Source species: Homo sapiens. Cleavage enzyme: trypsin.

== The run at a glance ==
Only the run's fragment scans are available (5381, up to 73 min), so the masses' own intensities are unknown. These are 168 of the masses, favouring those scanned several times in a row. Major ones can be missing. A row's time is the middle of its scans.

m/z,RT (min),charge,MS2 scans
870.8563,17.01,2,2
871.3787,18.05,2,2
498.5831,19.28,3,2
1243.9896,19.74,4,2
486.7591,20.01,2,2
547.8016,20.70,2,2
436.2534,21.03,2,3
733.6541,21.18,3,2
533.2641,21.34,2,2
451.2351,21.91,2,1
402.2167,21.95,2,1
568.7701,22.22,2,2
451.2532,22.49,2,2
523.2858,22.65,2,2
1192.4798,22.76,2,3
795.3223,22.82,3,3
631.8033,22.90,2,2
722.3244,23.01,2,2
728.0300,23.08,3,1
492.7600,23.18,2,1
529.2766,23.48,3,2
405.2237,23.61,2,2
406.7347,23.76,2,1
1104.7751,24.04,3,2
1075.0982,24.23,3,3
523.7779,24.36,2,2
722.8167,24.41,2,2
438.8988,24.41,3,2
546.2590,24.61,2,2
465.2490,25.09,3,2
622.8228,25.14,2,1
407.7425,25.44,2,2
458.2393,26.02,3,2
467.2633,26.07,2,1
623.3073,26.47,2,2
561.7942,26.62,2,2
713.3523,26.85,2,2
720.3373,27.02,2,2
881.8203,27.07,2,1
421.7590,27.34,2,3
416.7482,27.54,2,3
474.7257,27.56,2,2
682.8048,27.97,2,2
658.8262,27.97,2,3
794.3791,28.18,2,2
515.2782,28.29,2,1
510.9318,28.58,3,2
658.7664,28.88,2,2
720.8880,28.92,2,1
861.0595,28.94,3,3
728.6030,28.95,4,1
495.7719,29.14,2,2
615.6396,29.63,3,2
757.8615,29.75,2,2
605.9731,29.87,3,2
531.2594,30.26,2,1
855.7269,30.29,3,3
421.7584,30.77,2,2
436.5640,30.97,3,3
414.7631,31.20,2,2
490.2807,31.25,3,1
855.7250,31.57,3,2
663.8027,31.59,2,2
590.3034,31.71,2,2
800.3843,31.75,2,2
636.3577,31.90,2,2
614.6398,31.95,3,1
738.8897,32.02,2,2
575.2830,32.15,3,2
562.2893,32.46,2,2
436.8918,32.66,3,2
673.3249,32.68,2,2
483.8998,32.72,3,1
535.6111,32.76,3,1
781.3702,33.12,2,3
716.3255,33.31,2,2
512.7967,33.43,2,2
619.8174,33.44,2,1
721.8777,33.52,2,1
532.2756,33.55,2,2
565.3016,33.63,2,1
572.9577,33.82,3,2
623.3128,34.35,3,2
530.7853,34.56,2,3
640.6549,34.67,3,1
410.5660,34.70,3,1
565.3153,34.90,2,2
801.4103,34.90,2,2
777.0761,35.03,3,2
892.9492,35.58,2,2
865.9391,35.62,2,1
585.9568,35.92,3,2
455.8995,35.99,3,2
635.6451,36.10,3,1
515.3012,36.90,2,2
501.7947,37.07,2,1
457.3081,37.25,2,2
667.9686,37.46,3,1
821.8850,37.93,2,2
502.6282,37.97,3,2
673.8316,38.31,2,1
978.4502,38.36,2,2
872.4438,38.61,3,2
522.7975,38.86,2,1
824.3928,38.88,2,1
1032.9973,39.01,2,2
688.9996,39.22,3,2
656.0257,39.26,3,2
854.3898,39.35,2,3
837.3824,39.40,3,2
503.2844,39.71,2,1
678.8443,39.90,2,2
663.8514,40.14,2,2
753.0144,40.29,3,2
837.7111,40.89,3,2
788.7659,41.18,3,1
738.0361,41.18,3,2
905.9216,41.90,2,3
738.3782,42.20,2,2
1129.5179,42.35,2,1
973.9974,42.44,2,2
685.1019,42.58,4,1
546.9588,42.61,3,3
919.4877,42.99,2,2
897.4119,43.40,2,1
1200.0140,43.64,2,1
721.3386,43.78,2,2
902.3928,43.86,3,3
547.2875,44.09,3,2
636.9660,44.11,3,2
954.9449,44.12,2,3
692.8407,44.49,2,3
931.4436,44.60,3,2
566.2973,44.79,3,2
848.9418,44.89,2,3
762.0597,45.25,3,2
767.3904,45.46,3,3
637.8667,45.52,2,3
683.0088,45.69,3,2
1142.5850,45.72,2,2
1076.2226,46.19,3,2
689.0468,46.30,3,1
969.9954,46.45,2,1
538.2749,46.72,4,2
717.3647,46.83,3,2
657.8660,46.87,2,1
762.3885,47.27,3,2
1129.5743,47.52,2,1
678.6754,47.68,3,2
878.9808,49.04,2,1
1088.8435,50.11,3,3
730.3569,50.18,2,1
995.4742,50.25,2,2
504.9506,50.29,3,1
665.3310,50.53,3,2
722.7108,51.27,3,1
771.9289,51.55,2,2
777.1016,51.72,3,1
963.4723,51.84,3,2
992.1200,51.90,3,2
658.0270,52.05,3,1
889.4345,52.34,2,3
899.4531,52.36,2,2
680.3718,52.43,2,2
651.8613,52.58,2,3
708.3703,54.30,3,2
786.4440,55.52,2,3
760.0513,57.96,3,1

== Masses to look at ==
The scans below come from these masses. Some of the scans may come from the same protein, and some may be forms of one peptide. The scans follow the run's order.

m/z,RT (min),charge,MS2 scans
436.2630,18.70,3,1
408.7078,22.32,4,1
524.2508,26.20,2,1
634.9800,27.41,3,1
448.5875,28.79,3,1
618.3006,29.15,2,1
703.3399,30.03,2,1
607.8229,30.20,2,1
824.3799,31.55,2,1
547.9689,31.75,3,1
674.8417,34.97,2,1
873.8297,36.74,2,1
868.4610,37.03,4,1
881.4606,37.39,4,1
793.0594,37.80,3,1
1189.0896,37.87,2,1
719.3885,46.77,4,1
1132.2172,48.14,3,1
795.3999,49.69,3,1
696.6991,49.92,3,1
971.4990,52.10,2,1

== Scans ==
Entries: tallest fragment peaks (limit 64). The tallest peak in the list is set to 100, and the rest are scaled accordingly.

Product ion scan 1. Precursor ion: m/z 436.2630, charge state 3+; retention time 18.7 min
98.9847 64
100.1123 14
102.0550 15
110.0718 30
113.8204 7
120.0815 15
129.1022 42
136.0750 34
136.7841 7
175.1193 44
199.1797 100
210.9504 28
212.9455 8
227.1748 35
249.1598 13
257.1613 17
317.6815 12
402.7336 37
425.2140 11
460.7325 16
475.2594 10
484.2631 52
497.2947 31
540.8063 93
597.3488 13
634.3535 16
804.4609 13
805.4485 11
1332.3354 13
Interpretation: LLLYGLHHGKR [0.99]
Assigned peaks:
a2: 199.1797
y9²⁺: 540.8063
y8²⁺: 484.2631
y1: 175.1193
y7²⁺: 402.7336
b2: 227.1748
imm. Y: 136.0750
y4: 497.2947
imm. H: 110.0718
y5: 634.3535
y7: 804.4609
y10²⁺: 597.3488
y5²⁺: 317.6815

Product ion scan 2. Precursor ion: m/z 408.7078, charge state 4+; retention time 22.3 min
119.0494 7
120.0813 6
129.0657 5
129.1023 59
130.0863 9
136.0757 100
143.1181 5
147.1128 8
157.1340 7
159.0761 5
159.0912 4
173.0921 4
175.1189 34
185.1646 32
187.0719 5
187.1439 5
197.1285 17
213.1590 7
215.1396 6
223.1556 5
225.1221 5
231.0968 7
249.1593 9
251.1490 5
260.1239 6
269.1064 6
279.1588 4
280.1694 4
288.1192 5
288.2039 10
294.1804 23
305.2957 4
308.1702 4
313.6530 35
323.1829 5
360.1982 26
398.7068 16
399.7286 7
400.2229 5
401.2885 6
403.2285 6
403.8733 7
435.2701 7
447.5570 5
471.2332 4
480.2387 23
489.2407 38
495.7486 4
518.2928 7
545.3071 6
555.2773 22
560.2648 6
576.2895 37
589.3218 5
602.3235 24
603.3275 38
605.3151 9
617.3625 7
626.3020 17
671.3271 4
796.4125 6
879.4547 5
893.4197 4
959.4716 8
Interpretation: YKMHLYGLHEGQR [0.99]
Assigned peaks:
imm. Y: 136.0757
y4: 489.2407
y5²⁺: 313.6530
y1: 175.1189
y3: 360.1982
y8²⁺: 480.2387
y5: 626.3020
y7²⁺: 398.7068
y10²⁺: 605.3151
y8: 959.4716
y10³⁺: 403.8733
MH internal: 269.1064
y7: 796.4125
b4: 560.2648
y11³⁺: 447.5570
b5³⁺: 225.1221
HL internal: 251.1490
EG internal: 187.0719
HL-CO internal: 223.1556
EG-CO internal: 159.0761
y4-H2O: 471.2332
GLH internal: 308.1702

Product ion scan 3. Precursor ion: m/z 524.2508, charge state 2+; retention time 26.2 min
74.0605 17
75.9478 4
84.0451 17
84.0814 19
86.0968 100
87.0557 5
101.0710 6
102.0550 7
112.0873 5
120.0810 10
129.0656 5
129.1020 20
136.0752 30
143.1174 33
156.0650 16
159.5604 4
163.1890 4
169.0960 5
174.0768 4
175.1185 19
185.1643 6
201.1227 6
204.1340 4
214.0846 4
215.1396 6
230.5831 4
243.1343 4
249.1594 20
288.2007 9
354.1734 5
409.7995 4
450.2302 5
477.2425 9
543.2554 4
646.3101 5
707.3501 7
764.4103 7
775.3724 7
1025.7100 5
Interpretation: unidentified

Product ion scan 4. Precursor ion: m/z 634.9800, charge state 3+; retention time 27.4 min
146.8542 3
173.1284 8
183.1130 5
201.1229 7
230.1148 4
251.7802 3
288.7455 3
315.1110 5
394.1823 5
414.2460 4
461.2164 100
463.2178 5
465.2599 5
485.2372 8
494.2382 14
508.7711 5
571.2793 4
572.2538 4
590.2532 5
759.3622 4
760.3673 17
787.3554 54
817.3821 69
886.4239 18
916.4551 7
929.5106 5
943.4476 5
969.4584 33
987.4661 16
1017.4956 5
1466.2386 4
Interpretation: VRGEESEVTVGGLEPGC(+57.02)K [0.90]
Assigned peaks:
y4: 461.2164
y8: 817.3821
b7: 787.3554
b9-H2O: 969.4584
b8: 886.4239
y7: 760.3673
b9: 987.4661
b9²⁺: 494.2382
b9-H2O²⁺: 485.2372
VT-CO internal: 173.1284
VT internal: 201.1229
y9: 916.4551
y5: 590.2532
y10: 1017.4956
VT-H2O internal: 183.1130
PGC(+57.02) internal: 315.1110
b7²⁺: 394.1823
b5: 571.2793
y5-H2O: 572.2538
a7: 759.3622

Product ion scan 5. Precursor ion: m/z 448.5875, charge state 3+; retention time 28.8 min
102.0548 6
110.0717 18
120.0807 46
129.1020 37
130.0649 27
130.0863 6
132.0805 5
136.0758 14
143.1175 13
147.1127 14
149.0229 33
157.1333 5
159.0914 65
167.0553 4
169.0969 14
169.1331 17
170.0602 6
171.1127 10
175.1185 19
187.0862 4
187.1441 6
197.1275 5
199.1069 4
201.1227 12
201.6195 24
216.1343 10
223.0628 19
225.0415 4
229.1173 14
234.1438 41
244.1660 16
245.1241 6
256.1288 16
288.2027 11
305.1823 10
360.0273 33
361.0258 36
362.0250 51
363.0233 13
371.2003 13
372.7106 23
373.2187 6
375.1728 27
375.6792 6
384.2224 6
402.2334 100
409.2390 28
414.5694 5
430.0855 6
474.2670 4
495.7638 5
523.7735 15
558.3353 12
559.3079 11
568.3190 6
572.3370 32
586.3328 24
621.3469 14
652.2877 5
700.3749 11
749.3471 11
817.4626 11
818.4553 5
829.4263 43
Interpretation: ALRGTSWGLPASK [0.99]
Assigned peaks:
y4: 402.2334
imm. W: 159.0914
b8: 829.4263
y2: 234.1438
y1-H2O: 129.1020
y6: 572.3370
b6: 586.3328
y4²⁺: 201.6195
PAS internal: 256.1288
y1: 147.1127
y7-NH3²⁺: 371.2003
a6: 558.3353
y3: 305.1823
y2-H2O: 216.1343
b6-H2O: 568.3190
y4-H2O: 384.2224
y1-NH3: 130.0863
a2: 157.1333

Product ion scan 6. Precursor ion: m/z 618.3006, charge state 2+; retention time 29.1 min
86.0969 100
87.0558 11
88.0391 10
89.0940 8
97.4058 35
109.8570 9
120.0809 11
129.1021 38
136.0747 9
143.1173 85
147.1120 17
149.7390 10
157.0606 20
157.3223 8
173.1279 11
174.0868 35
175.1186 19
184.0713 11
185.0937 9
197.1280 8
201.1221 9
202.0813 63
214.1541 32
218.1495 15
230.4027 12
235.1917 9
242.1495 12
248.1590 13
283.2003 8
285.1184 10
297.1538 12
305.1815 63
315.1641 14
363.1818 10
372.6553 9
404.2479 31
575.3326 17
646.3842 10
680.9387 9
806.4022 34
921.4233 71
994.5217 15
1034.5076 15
Interpretation: NSLDC(+57.02)EIVSAK [0.99]
Assigned peaks:
imm. L/I: 86.0969
y8: 921.4233
b2: 202.0813
y3: 305.1815
y1-H2O: 129.1021
a2: 174.0868
y7: 806.4022
y4: 404.2479
y1: 147.1120
y2: 218.1495
y9: 1034.5076
b3: 315.1641
b3-H2O: 297.1538
b2-H2O: 184.0713
a1: 87.0558
imm. D: 88.0391
y6: 646.3842
y2-NH3: 201.1221

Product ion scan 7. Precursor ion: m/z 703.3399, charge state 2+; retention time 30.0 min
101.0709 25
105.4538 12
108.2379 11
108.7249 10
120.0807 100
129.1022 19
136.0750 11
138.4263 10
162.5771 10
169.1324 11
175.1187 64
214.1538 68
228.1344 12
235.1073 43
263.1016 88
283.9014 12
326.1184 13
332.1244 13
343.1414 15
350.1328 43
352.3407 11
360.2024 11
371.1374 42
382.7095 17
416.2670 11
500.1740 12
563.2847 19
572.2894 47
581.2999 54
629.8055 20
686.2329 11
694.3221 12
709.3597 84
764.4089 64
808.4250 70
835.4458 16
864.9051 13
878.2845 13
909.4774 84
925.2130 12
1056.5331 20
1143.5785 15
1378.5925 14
Interpretation: FDSFTVQYKDR [0.99]
Assigned peaks:
imm. F: 120.0807
b2: 263.1016
y7: 909.4774
y5: 709.3597
y6: 808.4250
y1: 175.1187
y4: 581.2999
y9²⁺: 572.2894
a2: 235.1073
b3: 350.1328
imm. Q: 101.0709
y8: 1056.5331
y10²⁺: 629.8055
y4-H2O: 563.2847
y9: 1143.5785
b3-H2O: 332.1244
precursor-H2O²⁺: 694.3221
VQ internal: 228.1344
imm. Y: 136.0750

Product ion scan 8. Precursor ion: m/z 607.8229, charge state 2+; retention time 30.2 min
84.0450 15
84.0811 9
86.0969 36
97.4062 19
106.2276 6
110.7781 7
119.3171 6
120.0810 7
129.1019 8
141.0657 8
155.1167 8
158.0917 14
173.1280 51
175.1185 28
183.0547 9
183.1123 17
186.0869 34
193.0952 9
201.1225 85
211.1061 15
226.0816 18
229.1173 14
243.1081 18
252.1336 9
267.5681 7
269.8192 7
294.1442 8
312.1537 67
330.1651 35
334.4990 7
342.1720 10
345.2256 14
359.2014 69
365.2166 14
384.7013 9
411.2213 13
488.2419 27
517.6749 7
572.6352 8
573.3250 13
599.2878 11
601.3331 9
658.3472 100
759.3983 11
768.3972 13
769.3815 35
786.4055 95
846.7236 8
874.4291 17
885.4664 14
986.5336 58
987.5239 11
Interpretation: EVTVQGLEPSR [0.99]
Assigned peaks:
y6: 658.3472
y7: 786.4055
a2: 201.1225
y3: 359.2014
b3-H2O: 312.1537
y9: 986.5336
imm. L/I: 86.0969
y7-NH3: 769.3815
b3: 330.1651
QG internal: 186.0869
y1: 175.1185
y4: 488.2419
imm. E-H2O: 84.0450
b2-H2O: 211.1061
b2: 229.1173
y8: 885.4664
y1-NH3: 158.0917
y7-H2O: 768.3972
b4-H2O: 411.2213
y3-NH3: 342.1720
y5: 601.3331
y7-H2O²⁺: 384.7013

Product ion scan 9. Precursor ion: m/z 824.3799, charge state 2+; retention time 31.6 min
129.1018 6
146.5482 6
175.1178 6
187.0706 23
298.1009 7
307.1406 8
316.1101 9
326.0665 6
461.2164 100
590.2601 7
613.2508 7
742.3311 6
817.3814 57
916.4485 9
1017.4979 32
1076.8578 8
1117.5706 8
Compared with scan 4, the neutral mass is about 255.17 Da lighter. Shared peaks include that scan's y4, y5, y8, y9 and y10. Shifted by that mass: that scan's b5 to 316.1101 (b3 here).
Interpretation: GEESEVTVGGLEPGC(+57.02)K [0.99]
Assigned peaks:
y4: 461.2164
y8: 817.3814
y10: 1017.4979
b2: 187.0706
y9: 916.4485
b3: 316.1101
y2: 307.1406
b6-H2O: 613.2508
y5: 590.2601
b3-H2O: 298.1009
y1-H2O: 129.1018

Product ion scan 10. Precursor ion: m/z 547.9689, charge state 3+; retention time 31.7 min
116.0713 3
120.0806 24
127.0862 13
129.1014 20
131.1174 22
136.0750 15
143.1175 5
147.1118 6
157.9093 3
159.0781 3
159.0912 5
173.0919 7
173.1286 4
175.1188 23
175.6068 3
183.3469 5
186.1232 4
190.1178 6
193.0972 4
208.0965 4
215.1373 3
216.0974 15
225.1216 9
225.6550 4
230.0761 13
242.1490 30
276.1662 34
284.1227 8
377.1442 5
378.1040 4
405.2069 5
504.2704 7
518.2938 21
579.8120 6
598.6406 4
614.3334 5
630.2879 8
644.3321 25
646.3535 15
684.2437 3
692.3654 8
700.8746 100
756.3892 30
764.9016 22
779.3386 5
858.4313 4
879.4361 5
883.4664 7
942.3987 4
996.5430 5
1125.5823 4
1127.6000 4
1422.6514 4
Interpretation: LQLERQN(+0.98)LQLETR [0.70]; LQLERQ(+0.98)NLQLETR [0.25]
The peaks do not settle the modification site.
Assigned peaks for the first candidate:
y11²⁺: 700.8746
y2: 276.1662
b2: 242.1490
y12-NH3²⁺: 756.3892
y10²⁺: 644.3321
y1: 175.1188
y12²⁺: 764.9016
y4: 518.2938
y5: 646.3535
b2-NH3: 225.1216
y11-NH3²⁺: 692.3654
b7: 883.4664
y9²⁺: 579.8120
y3: 405.2069
b8: 996.5430

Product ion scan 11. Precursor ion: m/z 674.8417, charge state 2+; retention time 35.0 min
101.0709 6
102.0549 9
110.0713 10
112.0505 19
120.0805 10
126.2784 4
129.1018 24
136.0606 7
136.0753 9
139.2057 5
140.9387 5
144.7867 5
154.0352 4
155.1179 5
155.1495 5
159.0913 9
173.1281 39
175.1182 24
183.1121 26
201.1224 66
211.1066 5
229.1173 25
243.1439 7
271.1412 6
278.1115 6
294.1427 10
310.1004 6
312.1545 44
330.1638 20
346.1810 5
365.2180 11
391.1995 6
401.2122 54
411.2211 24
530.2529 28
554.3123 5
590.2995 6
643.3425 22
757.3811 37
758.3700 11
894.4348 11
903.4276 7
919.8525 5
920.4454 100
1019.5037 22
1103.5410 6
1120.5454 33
Interpretation: EVTVYNLEPER [0.99]
Assigned peaks:
y7: 920.4454
a2: 201.1224
y3: 401.2122
b3-H2O: 312.1545
y6: 757.3811
y9: 1120.5454
y4: 530.2529
b2: 229.1173
b4-H2O: 411.2211
y1: 175.1182
y5: 643.3425
y8: 1019.5037
b3: 330.1638
a1: 102.0549
imm. Y: 136.0753
y7-NH3: 903.4276
y9-NH3: 1103.5410
YN internal: 278.1115
b2-H2O: 211.1066

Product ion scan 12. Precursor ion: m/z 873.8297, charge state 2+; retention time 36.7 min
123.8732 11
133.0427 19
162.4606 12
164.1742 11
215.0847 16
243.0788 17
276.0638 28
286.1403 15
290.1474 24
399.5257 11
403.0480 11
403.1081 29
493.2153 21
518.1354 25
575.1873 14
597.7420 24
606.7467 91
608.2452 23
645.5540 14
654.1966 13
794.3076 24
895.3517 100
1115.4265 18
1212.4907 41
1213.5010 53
Interpretation: C(+57.02)VC(+57.02)DPGYTGEDC(+57.02)GTR [0.90]
Assigned peaks:
y8: 895.3517
y11²⁺: 606.7467
y11 M+1: 1213.5010
y11: 1212.4907
C(+57.02)D internal: 276.0638
y7: 794.3076
y11-H2O²⁺: 597.7420
y5: 608.2452
y4: 493.2153
a1: 133.0427
y10: 1115.4265

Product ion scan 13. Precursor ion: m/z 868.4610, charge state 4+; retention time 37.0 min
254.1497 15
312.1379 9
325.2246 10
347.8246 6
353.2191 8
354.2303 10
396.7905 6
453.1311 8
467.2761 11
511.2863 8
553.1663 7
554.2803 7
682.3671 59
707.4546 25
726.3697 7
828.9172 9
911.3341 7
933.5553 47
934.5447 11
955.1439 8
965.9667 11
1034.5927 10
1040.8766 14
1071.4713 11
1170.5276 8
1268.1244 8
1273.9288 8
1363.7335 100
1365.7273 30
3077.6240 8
Interpretation: VGPVSAVGVTAPKDEAETTQAVPTMTPEPPIKPR [0.60]
Assigned peaks:
y12: 1363.7335
y12²⁺: 682.3671
y8: 933.5553
y6: 707.4546
b3: 254.1497
y8²⁺: 467.2761
y9: 1034.5927
y6²⁺: 354.2303
a4: 325.2246
b4: 353.2191
b6: 511.2863

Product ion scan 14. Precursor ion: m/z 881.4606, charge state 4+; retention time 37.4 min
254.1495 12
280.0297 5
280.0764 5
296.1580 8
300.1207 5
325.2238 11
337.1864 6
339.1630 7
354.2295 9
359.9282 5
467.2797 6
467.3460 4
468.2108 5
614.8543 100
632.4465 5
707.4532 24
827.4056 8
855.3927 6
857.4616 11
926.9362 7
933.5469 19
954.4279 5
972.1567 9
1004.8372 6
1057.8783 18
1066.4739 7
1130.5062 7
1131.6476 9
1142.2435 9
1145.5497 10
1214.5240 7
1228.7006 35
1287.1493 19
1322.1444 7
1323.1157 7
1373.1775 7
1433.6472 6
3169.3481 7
Interpretation: VGPVSAVGLTAPGKDEEMAPASTEPPTPEPPIKPR [0.60]
Assigned peaks:
y11²⁺: 614.8543
y11: 1228.7006
y6: 707.4532
y8: 933.5469
b3: 254.1495
y16²⁺: 857.4616
y10: 1131.6476
y6²⁺: 354.2295
PPT internal: 296.1580
y29³⁺: 1004.8372
y8²⁺: 467.2797

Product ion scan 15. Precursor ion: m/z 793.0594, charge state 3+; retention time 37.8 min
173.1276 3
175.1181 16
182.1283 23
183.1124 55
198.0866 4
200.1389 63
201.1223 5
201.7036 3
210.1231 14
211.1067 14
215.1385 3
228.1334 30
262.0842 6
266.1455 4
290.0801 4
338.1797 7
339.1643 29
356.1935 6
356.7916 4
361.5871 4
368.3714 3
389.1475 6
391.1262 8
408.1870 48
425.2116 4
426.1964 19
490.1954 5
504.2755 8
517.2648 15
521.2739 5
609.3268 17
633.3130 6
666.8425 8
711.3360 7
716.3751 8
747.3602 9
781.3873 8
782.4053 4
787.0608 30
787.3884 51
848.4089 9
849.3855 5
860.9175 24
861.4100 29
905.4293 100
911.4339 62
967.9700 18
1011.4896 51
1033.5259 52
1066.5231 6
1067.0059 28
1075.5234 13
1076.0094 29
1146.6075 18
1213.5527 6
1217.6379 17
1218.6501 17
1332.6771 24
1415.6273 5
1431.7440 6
Interpretation: QVQSLTC(+57.02)EVDALKGTNESLER [0.99]
Assigned peaks:
y8: 905.4293
a2: 200.1389
y16²⁺: 911.4339
SL-H2O internal: 183.1124
y9: 1033.5259
y18²⁺: 1011.4896
precursor-NH3³⁺: 787.3884
b2: 228.1334
precursor-H2O³⁺: 787.0608
b3-NH3: 339.1643
y19-NH3²⁺: 1067.0059
y15²⁺: 860.9175
y12: 1332.6771
b4-NH3: 426.1964
y17²⁺: 967.9700
y10: 1146.6075
y11 M+1: 1218.6501
y11: 1217.6379
y11²⁺: 609.3268
y1: 175.1181
y9²⁺: 517.2648
b2-H2O: 210.1231
b2-NH3: 211.1067
y19²⁺: 1075.5234
y6: 747.3602
y7: 848.4089
y4: 504.2755
TC(+57.02)E internal: 391.1262
y13²⁺: 716.3751
y12²⁺: 666.8425
b3-H2O: 338.1797
b3: 356.1935
b11-H2O: 1213.5527
TC(+57.02) internal: 262.0842
y13: 1431.7440
y5: 633.3130
C(+57.02)EV internal: 389.1475
y19-H2O²⁺: 1066.5231
TC(+57.02)EV internal: 490.1954
SL internal: 201.1223
C(+57.02)E internal: 290.0801
b4-H2O: 425.2116
LT internal: 215.1385
SL-CO internal: 173.1276

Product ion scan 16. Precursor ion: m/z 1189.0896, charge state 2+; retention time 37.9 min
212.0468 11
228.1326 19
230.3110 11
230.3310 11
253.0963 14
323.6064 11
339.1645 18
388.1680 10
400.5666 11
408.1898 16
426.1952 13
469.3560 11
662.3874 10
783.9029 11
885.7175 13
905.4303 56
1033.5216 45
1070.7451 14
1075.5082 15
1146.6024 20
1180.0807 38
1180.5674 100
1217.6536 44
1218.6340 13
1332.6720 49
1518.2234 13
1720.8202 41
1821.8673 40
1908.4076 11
The same neutral mass as scan 15, at another charge and at about the same time. Recurring here: scan 15's b2, y8, y9, y10, y11, y12 and y19²⁺.
Interpretation: QVQSLTC(+57.02)EVDALKGTNESLER [0.90]
Assigned peaks:
precursor-NH3²⁺: 1180.5674
y8: 905.4303
y12: 1332.6720
y9: 1033.5216
y11: 1217.6536
y15: 1720.8202
y16: 1821.8673
precursor-H2O²⁺: 1180.0807
y10: 1146.6024
b2: 228.1326
b3-NH3: 339.1645
y19²⁺: 1075.5082
b4-NH3: 426.1952

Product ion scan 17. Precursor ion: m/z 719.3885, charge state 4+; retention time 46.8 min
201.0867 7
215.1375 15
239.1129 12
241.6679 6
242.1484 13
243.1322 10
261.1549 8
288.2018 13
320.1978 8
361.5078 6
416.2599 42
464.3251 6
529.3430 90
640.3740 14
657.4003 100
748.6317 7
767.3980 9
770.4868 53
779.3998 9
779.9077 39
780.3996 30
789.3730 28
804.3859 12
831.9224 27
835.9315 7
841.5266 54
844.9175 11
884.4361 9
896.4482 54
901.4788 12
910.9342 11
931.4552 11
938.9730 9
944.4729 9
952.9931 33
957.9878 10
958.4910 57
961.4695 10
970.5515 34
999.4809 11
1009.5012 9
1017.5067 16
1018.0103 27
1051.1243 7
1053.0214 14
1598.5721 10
Interpretation: TLAEEQHKNQLLQEELEALQLQLR [0.90]
Assigned peaks:
y5: 657.4003
y4: 529.3430
y7: 841.5266
b15²⁺: 896.4482
y6: 770.4868
y3: 416.2599
y8: 970.5515
b16²⁺: 952.9931
b17²⁺ M+1: 1018.0103
b14²⁺: 831.9224
b17²⁺: 1017.5067
b2: 215.1375
b18²⁺: 1053.0214
y5-NH3: 640.3740
y2: 288.2018
QL internal: 242.1484
EL internal: 243.1322
b13²⁺: 767.3980
b16-NH3²⁺: 944.4729
AE internal: 201.0867

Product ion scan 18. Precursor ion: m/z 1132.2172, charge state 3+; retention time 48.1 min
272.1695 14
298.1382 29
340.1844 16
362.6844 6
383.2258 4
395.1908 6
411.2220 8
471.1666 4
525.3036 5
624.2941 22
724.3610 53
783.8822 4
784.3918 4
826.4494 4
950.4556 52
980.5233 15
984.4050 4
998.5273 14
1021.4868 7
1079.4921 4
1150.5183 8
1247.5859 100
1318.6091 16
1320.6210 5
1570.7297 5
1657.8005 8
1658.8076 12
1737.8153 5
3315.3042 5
Interpretation: LGPVSALGMTAPEEDTPAPELAPEAPEPPEEPR [0.90]
Assigned peaks:
y11: 1247.5859
y6: 724.3610
y8: 950.4556
APE internal: 298.1382
y11²⁺: 624.2941
PEL internal: 340.1844
y12: 1318.6091
b11-H2O: 980.5233
b11: 998.5273
y2: 272.1695
y15 M+1: 1658.8076
APEL internal: 411.2220
y10: 1150.5183
y15: 1657.8005
y9: 1021.4868
y6²⁺: 362.6844
PAPE internal: 395.1908
b18: 1737.8153
b6: 525.3036
b9: 826.4494
PEED internal: 471.1666

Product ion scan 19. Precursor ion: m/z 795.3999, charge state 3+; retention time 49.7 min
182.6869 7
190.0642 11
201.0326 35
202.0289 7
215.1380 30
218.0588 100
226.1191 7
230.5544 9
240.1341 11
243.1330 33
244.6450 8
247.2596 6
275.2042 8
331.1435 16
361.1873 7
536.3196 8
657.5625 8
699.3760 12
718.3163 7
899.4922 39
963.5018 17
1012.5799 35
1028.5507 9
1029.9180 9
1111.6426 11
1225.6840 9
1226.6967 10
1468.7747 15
Interpretation: GC(+57.02)IELDDLNENVLSLYNFKK [0.99]
Assigned peaks:
b2: 218.0588
y7: 899.4922
y8: 1012.5799
IE internal: 243.1330
IE-CO internal: 215.1380
b3: 331.1435
y12: 1468.7747
y5: 699.3760
y9: 1111.6426
a2: 190.0642
y10 M+1: 1226.6967
y10: 1225.6840
y2: 275.2042
y4: 536.3196

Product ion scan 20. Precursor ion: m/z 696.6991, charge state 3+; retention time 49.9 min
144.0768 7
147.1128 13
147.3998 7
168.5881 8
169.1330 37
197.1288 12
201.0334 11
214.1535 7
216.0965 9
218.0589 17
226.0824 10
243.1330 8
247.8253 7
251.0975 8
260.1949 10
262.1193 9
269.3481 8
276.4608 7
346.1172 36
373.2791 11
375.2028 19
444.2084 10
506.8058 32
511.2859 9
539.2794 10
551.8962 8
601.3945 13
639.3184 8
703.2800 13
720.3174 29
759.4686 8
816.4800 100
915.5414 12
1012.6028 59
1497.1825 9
Interpretation: GC(+57.02)QLNFIENPVSQVEILK [0.99]
Assigned peaks:
y7: 816.4800
y9: 1012.6028
PV-CO internal: 169.1330
b3: 346.1172
y9²⁺: 506.8058
b6: 720.3174
LNF internal: 375.2028
b2: 218.0589
y1: 147.1128
y5: 601.3945
b6-NH3: 703.2800
y8: 915.5414
PV internal: 197.1288
y3: 373.2791
SQVE internal: 444.2084
y2: 260.1949
SQ internal: 216.0965
PVSQV internal: 511.2859
NF internal: 262.1193
IE internal: 243.1330

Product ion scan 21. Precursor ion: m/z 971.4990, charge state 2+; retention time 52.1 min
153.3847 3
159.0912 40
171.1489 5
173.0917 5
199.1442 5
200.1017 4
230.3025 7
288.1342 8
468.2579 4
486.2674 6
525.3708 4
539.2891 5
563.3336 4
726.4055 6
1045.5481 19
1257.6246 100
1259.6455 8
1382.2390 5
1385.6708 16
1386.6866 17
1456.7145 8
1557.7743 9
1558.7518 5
Interpretation: VVWTAQPDTFAYFQLR [0.99]
Assigned peaks:
y10: 1257.6246
imm. W: 159.0912
y8: 1045.5481
y11: 1385.6708
y13: 1557.7743
WT internal: 288.1342
y12: 1456.7145
b4: 486.2674
y5: 726.4055
b5-H2O: 539.2891
a2: 171.1489
b2: 199.1442
TA internal: 173.0917
b4-H2O: 468.2579
y4: 563.3336
AQ internal: 200.1017

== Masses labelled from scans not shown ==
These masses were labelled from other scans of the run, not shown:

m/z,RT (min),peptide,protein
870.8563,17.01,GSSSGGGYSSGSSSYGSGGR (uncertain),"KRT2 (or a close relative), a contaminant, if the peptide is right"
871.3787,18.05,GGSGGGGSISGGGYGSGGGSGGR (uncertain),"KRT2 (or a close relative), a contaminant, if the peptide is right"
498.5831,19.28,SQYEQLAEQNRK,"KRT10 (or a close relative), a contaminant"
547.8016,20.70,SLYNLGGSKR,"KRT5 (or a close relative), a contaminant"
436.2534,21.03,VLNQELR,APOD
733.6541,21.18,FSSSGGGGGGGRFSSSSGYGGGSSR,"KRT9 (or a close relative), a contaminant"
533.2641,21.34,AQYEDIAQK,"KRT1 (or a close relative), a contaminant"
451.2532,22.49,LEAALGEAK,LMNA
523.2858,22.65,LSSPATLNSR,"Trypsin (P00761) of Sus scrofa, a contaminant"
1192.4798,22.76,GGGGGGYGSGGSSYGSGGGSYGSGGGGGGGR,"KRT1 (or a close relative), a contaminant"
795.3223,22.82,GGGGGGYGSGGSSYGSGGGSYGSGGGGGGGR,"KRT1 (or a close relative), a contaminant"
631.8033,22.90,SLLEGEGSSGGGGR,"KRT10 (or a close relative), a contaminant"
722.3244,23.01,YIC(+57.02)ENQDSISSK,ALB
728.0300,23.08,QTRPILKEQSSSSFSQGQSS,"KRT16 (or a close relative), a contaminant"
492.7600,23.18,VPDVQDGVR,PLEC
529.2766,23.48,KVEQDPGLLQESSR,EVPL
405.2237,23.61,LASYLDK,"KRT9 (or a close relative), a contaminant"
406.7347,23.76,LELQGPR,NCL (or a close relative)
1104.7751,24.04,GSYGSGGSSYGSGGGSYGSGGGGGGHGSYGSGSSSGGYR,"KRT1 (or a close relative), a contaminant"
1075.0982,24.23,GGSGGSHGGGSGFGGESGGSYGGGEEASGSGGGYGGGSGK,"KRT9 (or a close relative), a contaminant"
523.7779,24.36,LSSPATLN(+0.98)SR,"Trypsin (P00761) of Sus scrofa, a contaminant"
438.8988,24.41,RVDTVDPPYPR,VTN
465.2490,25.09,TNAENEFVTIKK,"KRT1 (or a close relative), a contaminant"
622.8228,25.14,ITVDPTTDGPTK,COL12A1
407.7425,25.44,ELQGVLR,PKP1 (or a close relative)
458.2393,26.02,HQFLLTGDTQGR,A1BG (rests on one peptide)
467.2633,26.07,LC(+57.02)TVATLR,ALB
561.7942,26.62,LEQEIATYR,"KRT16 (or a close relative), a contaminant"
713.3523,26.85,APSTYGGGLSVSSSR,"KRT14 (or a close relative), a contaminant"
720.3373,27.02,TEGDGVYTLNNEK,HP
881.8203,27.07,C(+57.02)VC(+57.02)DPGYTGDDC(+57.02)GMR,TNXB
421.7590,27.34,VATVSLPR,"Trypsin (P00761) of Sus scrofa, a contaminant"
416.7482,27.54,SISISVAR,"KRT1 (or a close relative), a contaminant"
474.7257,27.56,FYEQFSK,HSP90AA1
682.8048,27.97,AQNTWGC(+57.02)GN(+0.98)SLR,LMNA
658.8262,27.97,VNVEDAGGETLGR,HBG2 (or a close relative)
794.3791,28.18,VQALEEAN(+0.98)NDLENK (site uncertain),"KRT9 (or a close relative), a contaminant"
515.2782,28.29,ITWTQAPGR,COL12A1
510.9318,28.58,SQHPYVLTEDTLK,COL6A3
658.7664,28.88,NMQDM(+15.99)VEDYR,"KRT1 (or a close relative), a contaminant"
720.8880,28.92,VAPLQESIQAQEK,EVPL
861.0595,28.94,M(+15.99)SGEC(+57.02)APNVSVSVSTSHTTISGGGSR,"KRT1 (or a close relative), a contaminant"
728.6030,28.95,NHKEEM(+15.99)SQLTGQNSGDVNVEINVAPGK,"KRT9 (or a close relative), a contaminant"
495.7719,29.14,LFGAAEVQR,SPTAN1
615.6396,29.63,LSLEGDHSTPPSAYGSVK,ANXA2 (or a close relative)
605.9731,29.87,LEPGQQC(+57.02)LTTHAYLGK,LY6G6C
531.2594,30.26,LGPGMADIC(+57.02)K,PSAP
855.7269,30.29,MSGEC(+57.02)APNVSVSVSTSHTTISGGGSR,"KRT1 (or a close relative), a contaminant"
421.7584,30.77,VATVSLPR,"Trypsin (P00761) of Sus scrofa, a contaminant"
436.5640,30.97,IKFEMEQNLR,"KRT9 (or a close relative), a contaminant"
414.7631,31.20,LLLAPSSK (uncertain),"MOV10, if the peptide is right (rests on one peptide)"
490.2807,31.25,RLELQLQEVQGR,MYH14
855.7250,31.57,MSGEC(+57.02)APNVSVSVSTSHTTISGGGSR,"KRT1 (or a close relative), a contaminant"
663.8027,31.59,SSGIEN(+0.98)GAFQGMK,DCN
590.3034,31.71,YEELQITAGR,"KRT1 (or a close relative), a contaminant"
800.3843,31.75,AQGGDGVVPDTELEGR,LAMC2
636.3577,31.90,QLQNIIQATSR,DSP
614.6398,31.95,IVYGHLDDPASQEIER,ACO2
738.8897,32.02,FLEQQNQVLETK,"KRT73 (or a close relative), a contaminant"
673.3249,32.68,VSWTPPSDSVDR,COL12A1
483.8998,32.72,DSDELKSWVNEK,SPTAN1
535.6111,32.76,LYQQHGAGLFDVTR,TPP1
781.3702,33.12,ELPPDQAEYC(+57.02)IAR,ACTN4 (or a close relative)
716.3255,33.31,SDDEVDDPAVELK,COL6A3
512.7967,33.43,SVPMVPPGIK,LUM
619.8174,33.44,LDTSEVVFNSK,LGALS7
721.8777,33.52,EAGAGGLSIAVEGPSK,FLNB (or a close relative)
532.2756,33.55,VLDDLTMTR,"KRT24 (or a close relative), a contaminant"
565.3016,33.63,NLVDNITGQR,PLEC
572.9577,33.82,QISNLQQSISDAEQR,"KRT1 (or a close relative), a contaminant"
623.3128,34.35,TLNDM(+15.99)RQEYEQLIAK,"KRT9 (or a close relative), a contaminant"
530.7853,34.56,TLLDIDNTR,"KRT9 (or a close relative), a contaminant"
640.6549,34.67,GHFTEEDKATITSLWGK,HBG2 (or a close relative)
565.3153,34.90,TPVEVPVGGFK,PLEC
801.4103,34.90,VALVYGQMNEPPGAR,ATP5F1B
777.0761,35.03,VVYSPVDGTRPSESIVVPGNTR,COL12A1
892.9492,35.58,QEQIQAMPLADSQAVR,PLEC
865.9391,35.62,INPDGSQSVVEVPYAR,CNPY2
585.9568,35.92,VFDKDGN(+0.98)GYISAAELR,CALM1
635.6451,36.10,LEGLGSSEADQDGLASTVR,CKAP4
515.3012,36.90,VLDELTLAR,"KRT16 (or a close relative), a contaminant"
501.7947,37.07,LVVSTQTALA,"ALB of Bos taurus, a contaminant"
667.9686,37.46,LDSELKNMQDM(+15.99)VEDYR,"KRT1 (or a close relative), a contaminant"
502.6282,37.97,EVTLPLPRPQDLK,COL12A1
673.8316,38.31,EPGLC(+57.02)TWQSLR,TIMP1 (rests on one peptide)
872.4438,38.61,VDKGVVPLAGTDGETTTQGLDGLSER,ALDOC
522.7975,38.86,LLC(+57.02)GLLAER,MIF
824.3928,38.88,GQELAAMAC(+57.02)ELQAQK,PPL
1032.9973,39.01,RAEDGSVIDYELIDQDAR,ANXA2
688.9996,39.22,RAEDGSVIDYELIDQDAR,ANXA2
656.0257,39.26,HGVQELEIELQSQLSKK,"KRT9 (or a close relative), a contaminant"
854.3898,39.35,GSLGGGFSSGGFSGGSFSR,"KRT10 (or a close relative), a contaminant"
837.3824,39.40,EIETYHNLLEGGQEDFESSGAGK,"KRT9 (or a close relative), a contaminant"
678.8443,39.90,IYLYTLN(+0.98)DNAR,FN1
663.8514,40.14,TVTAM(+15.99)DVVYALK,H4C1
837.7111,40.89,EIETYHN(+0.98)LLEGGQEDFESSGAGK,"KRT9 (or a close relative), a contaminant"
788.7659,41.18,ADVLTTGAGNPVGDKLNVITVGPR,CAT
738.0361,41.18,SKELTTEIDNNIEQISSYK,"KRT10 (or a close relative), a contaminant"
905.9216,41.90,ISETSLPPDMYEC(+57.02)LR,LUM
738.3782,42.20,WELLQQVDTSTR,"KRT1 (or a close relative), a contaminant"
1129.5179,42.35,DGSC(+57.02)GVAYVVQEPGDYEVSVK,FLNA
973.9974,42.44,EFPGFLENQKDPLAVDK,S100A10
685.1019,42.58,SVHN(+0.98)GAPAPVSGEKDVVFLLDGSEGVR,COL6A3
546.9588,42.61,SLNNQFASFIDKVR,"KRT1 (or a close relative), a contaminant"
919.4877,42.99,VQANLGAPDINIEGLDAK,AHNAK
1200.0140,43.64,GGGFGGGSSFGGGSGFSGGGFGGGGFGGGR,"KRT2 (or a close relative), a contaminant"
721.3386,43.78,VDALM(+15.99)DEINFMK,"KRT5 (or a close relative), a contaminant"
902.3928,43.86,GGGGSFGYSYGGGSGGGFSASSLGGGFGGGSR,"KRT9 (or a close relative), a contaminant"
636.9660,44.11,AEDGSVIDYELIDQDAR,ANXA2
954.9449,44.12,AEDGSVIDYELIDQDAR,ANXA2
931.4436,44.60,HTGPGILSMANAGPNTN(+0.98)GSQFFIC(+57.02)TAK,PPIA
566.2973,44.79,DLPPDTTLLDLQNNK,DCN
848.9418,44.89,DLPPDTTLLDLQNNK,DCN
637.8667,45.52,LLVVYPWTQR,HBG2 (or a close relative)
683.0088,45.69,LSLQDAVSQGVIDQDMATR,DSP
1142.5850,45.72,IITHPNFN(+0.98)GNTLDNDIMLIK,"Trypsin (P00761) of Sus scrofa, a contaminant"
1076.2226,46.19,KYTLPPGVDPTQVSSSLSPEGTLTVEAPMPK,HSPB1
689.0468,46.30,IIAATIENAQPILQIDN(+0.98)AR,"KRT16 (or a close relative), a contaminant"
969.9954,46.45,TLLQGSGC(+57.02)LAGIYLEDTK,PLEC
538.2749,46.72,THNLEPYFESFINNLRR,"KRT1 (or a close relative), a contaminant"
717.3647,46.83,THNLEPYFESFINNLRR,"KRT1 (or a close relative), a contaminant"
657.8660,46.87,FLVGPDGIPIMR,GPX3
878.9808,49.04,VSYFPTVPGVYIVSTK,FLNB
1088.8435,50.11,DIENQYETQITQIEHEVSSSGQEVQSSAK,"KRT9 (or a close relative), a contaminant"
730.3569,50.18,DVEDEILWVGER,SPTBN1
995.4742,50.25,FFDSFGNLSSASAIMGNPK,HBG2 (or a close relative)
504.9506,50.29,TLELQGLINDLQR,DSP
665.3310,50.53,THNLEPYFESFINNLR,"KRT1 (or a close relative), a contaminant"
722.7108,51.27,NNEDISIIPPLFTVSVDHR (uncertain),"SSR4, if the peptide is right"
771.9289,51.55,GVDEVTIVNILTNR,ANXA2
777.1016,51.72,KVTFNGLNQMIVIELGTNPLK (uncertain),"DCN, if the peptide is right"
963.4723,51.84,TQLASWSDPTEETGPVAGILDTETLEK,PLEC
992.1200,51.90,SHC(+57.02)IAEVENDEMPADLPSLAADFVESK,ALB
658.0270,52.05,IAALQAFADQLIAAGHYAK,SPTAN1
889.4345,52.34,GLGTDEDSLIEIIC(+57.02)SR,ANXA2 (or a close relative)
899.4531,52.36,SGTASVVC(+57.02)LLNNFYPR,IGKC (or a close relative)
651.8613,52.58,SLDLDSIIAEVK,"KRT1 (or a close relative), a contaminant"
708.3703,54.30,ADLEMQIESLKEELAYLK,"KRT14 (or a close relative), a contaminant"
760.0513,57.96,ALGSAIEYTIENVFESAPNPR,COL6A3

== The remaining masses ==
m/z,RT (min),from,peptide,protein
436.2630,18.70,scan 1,LLLYGLHHGKR,TNXB
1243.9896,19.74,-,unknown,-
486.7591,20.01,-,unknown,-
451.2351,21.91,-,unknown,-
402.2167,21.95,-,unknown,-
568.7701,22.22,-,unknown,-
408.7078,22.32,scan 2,YKMHLYGLHEGQR,TNXB
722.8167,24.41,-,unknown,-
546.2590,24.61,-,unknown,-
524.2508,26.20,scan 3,unknown,-
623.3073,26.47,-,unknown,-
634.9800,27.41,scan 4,VRGEESEVTVGGLEPGC(+57.02)K,TNXB
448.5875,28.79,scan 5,ALRGTSWGLPASK,TNXB
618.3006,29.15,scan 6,NSLDC(+57.02)EIVSAK,CAP1
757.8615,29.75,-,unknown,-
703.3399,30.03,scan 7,FDSFTVQYKDR,TNXB
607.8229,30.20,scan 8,EVTVQGLEPSR,TNXB
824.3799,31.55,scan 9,GEESEVTVGGLEPGC(+57.02)K,TNXB
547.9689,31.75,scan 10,LQLERQN(+0.98)LQLETR (site uncertain),PPL
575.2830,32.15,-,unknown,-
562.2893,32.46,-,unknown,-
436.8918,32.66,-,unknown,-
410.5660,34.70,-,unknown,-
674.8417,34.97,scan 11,EVTVYNLEPER,TNXB
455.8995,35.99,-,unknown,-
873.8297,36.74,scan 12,C(+57.02)VC(+57.02)DPGYTGEDC(+57.02)GTR,TNXB
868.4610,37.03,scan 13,VGPVSAVGVTAPKDEAETTQAVPTMTPEPPIKPR (uncertain),"TNXB, if the peptide is right"
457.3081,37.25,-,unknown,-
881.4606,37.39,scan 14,VGPVSAVGLTAPGKDEEMAPASTEPPTPEPPIKPR (uncertain),"TNXB, if the peptide is right"
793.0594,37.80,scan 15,QVQSLTC(+57.02)EVDALKGTNESLER,VIM
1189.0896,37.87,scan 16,QVQSLTC(+57.02)EVDALKGTNESLER,VIM
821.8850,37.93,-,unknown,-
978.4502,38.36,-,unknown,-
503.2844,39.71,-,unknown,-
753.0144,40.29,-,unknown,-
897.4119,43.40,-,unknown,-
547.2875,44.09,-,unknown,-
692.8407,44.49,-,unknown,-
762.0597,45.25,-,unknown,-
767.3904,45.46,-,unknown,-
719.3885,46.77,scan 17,TLAEEQHKNQLLQEELEALQLQLR,PPL
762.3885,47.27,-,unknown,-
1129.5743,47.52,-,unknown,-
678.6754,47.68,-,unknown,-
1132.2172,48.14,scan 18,LGPVSALGMTAPEEDTPAPELAPEAPEPPEEPR,TNXB
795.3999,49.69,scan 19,GC(+57.02)IELDDLNENVLSLYNFKK,LAMA3
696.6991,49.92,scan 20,GC(+57.02)QLNFIENPVSQVEILK,ITGB6
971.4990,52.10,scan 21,VVWTAQPDTFAYFQLR,TNXB
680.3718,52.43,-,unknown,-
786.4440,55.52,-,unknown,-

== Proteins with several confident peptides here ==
- Scans 1, 2, 4, 5, 7, 8, 9, 11, 12, 18 and 21: 11 peptides of Tenascin-X (TNXB, P22105). These scans cover residues 326-340, 822-834, 979-994, 1399-1409, 1436-1448, 1526-1536, 1842-1852, 2998-3015, 3407-3417 and 3526-3558 of its 4244 residues. Scans 13 and 14 may belong here too.
- Scans 10 and 17: 2 peptides of Periplakin (PPL, O60437). These scans cover residues 956-979 and 1568-1580 of its 1756 residues.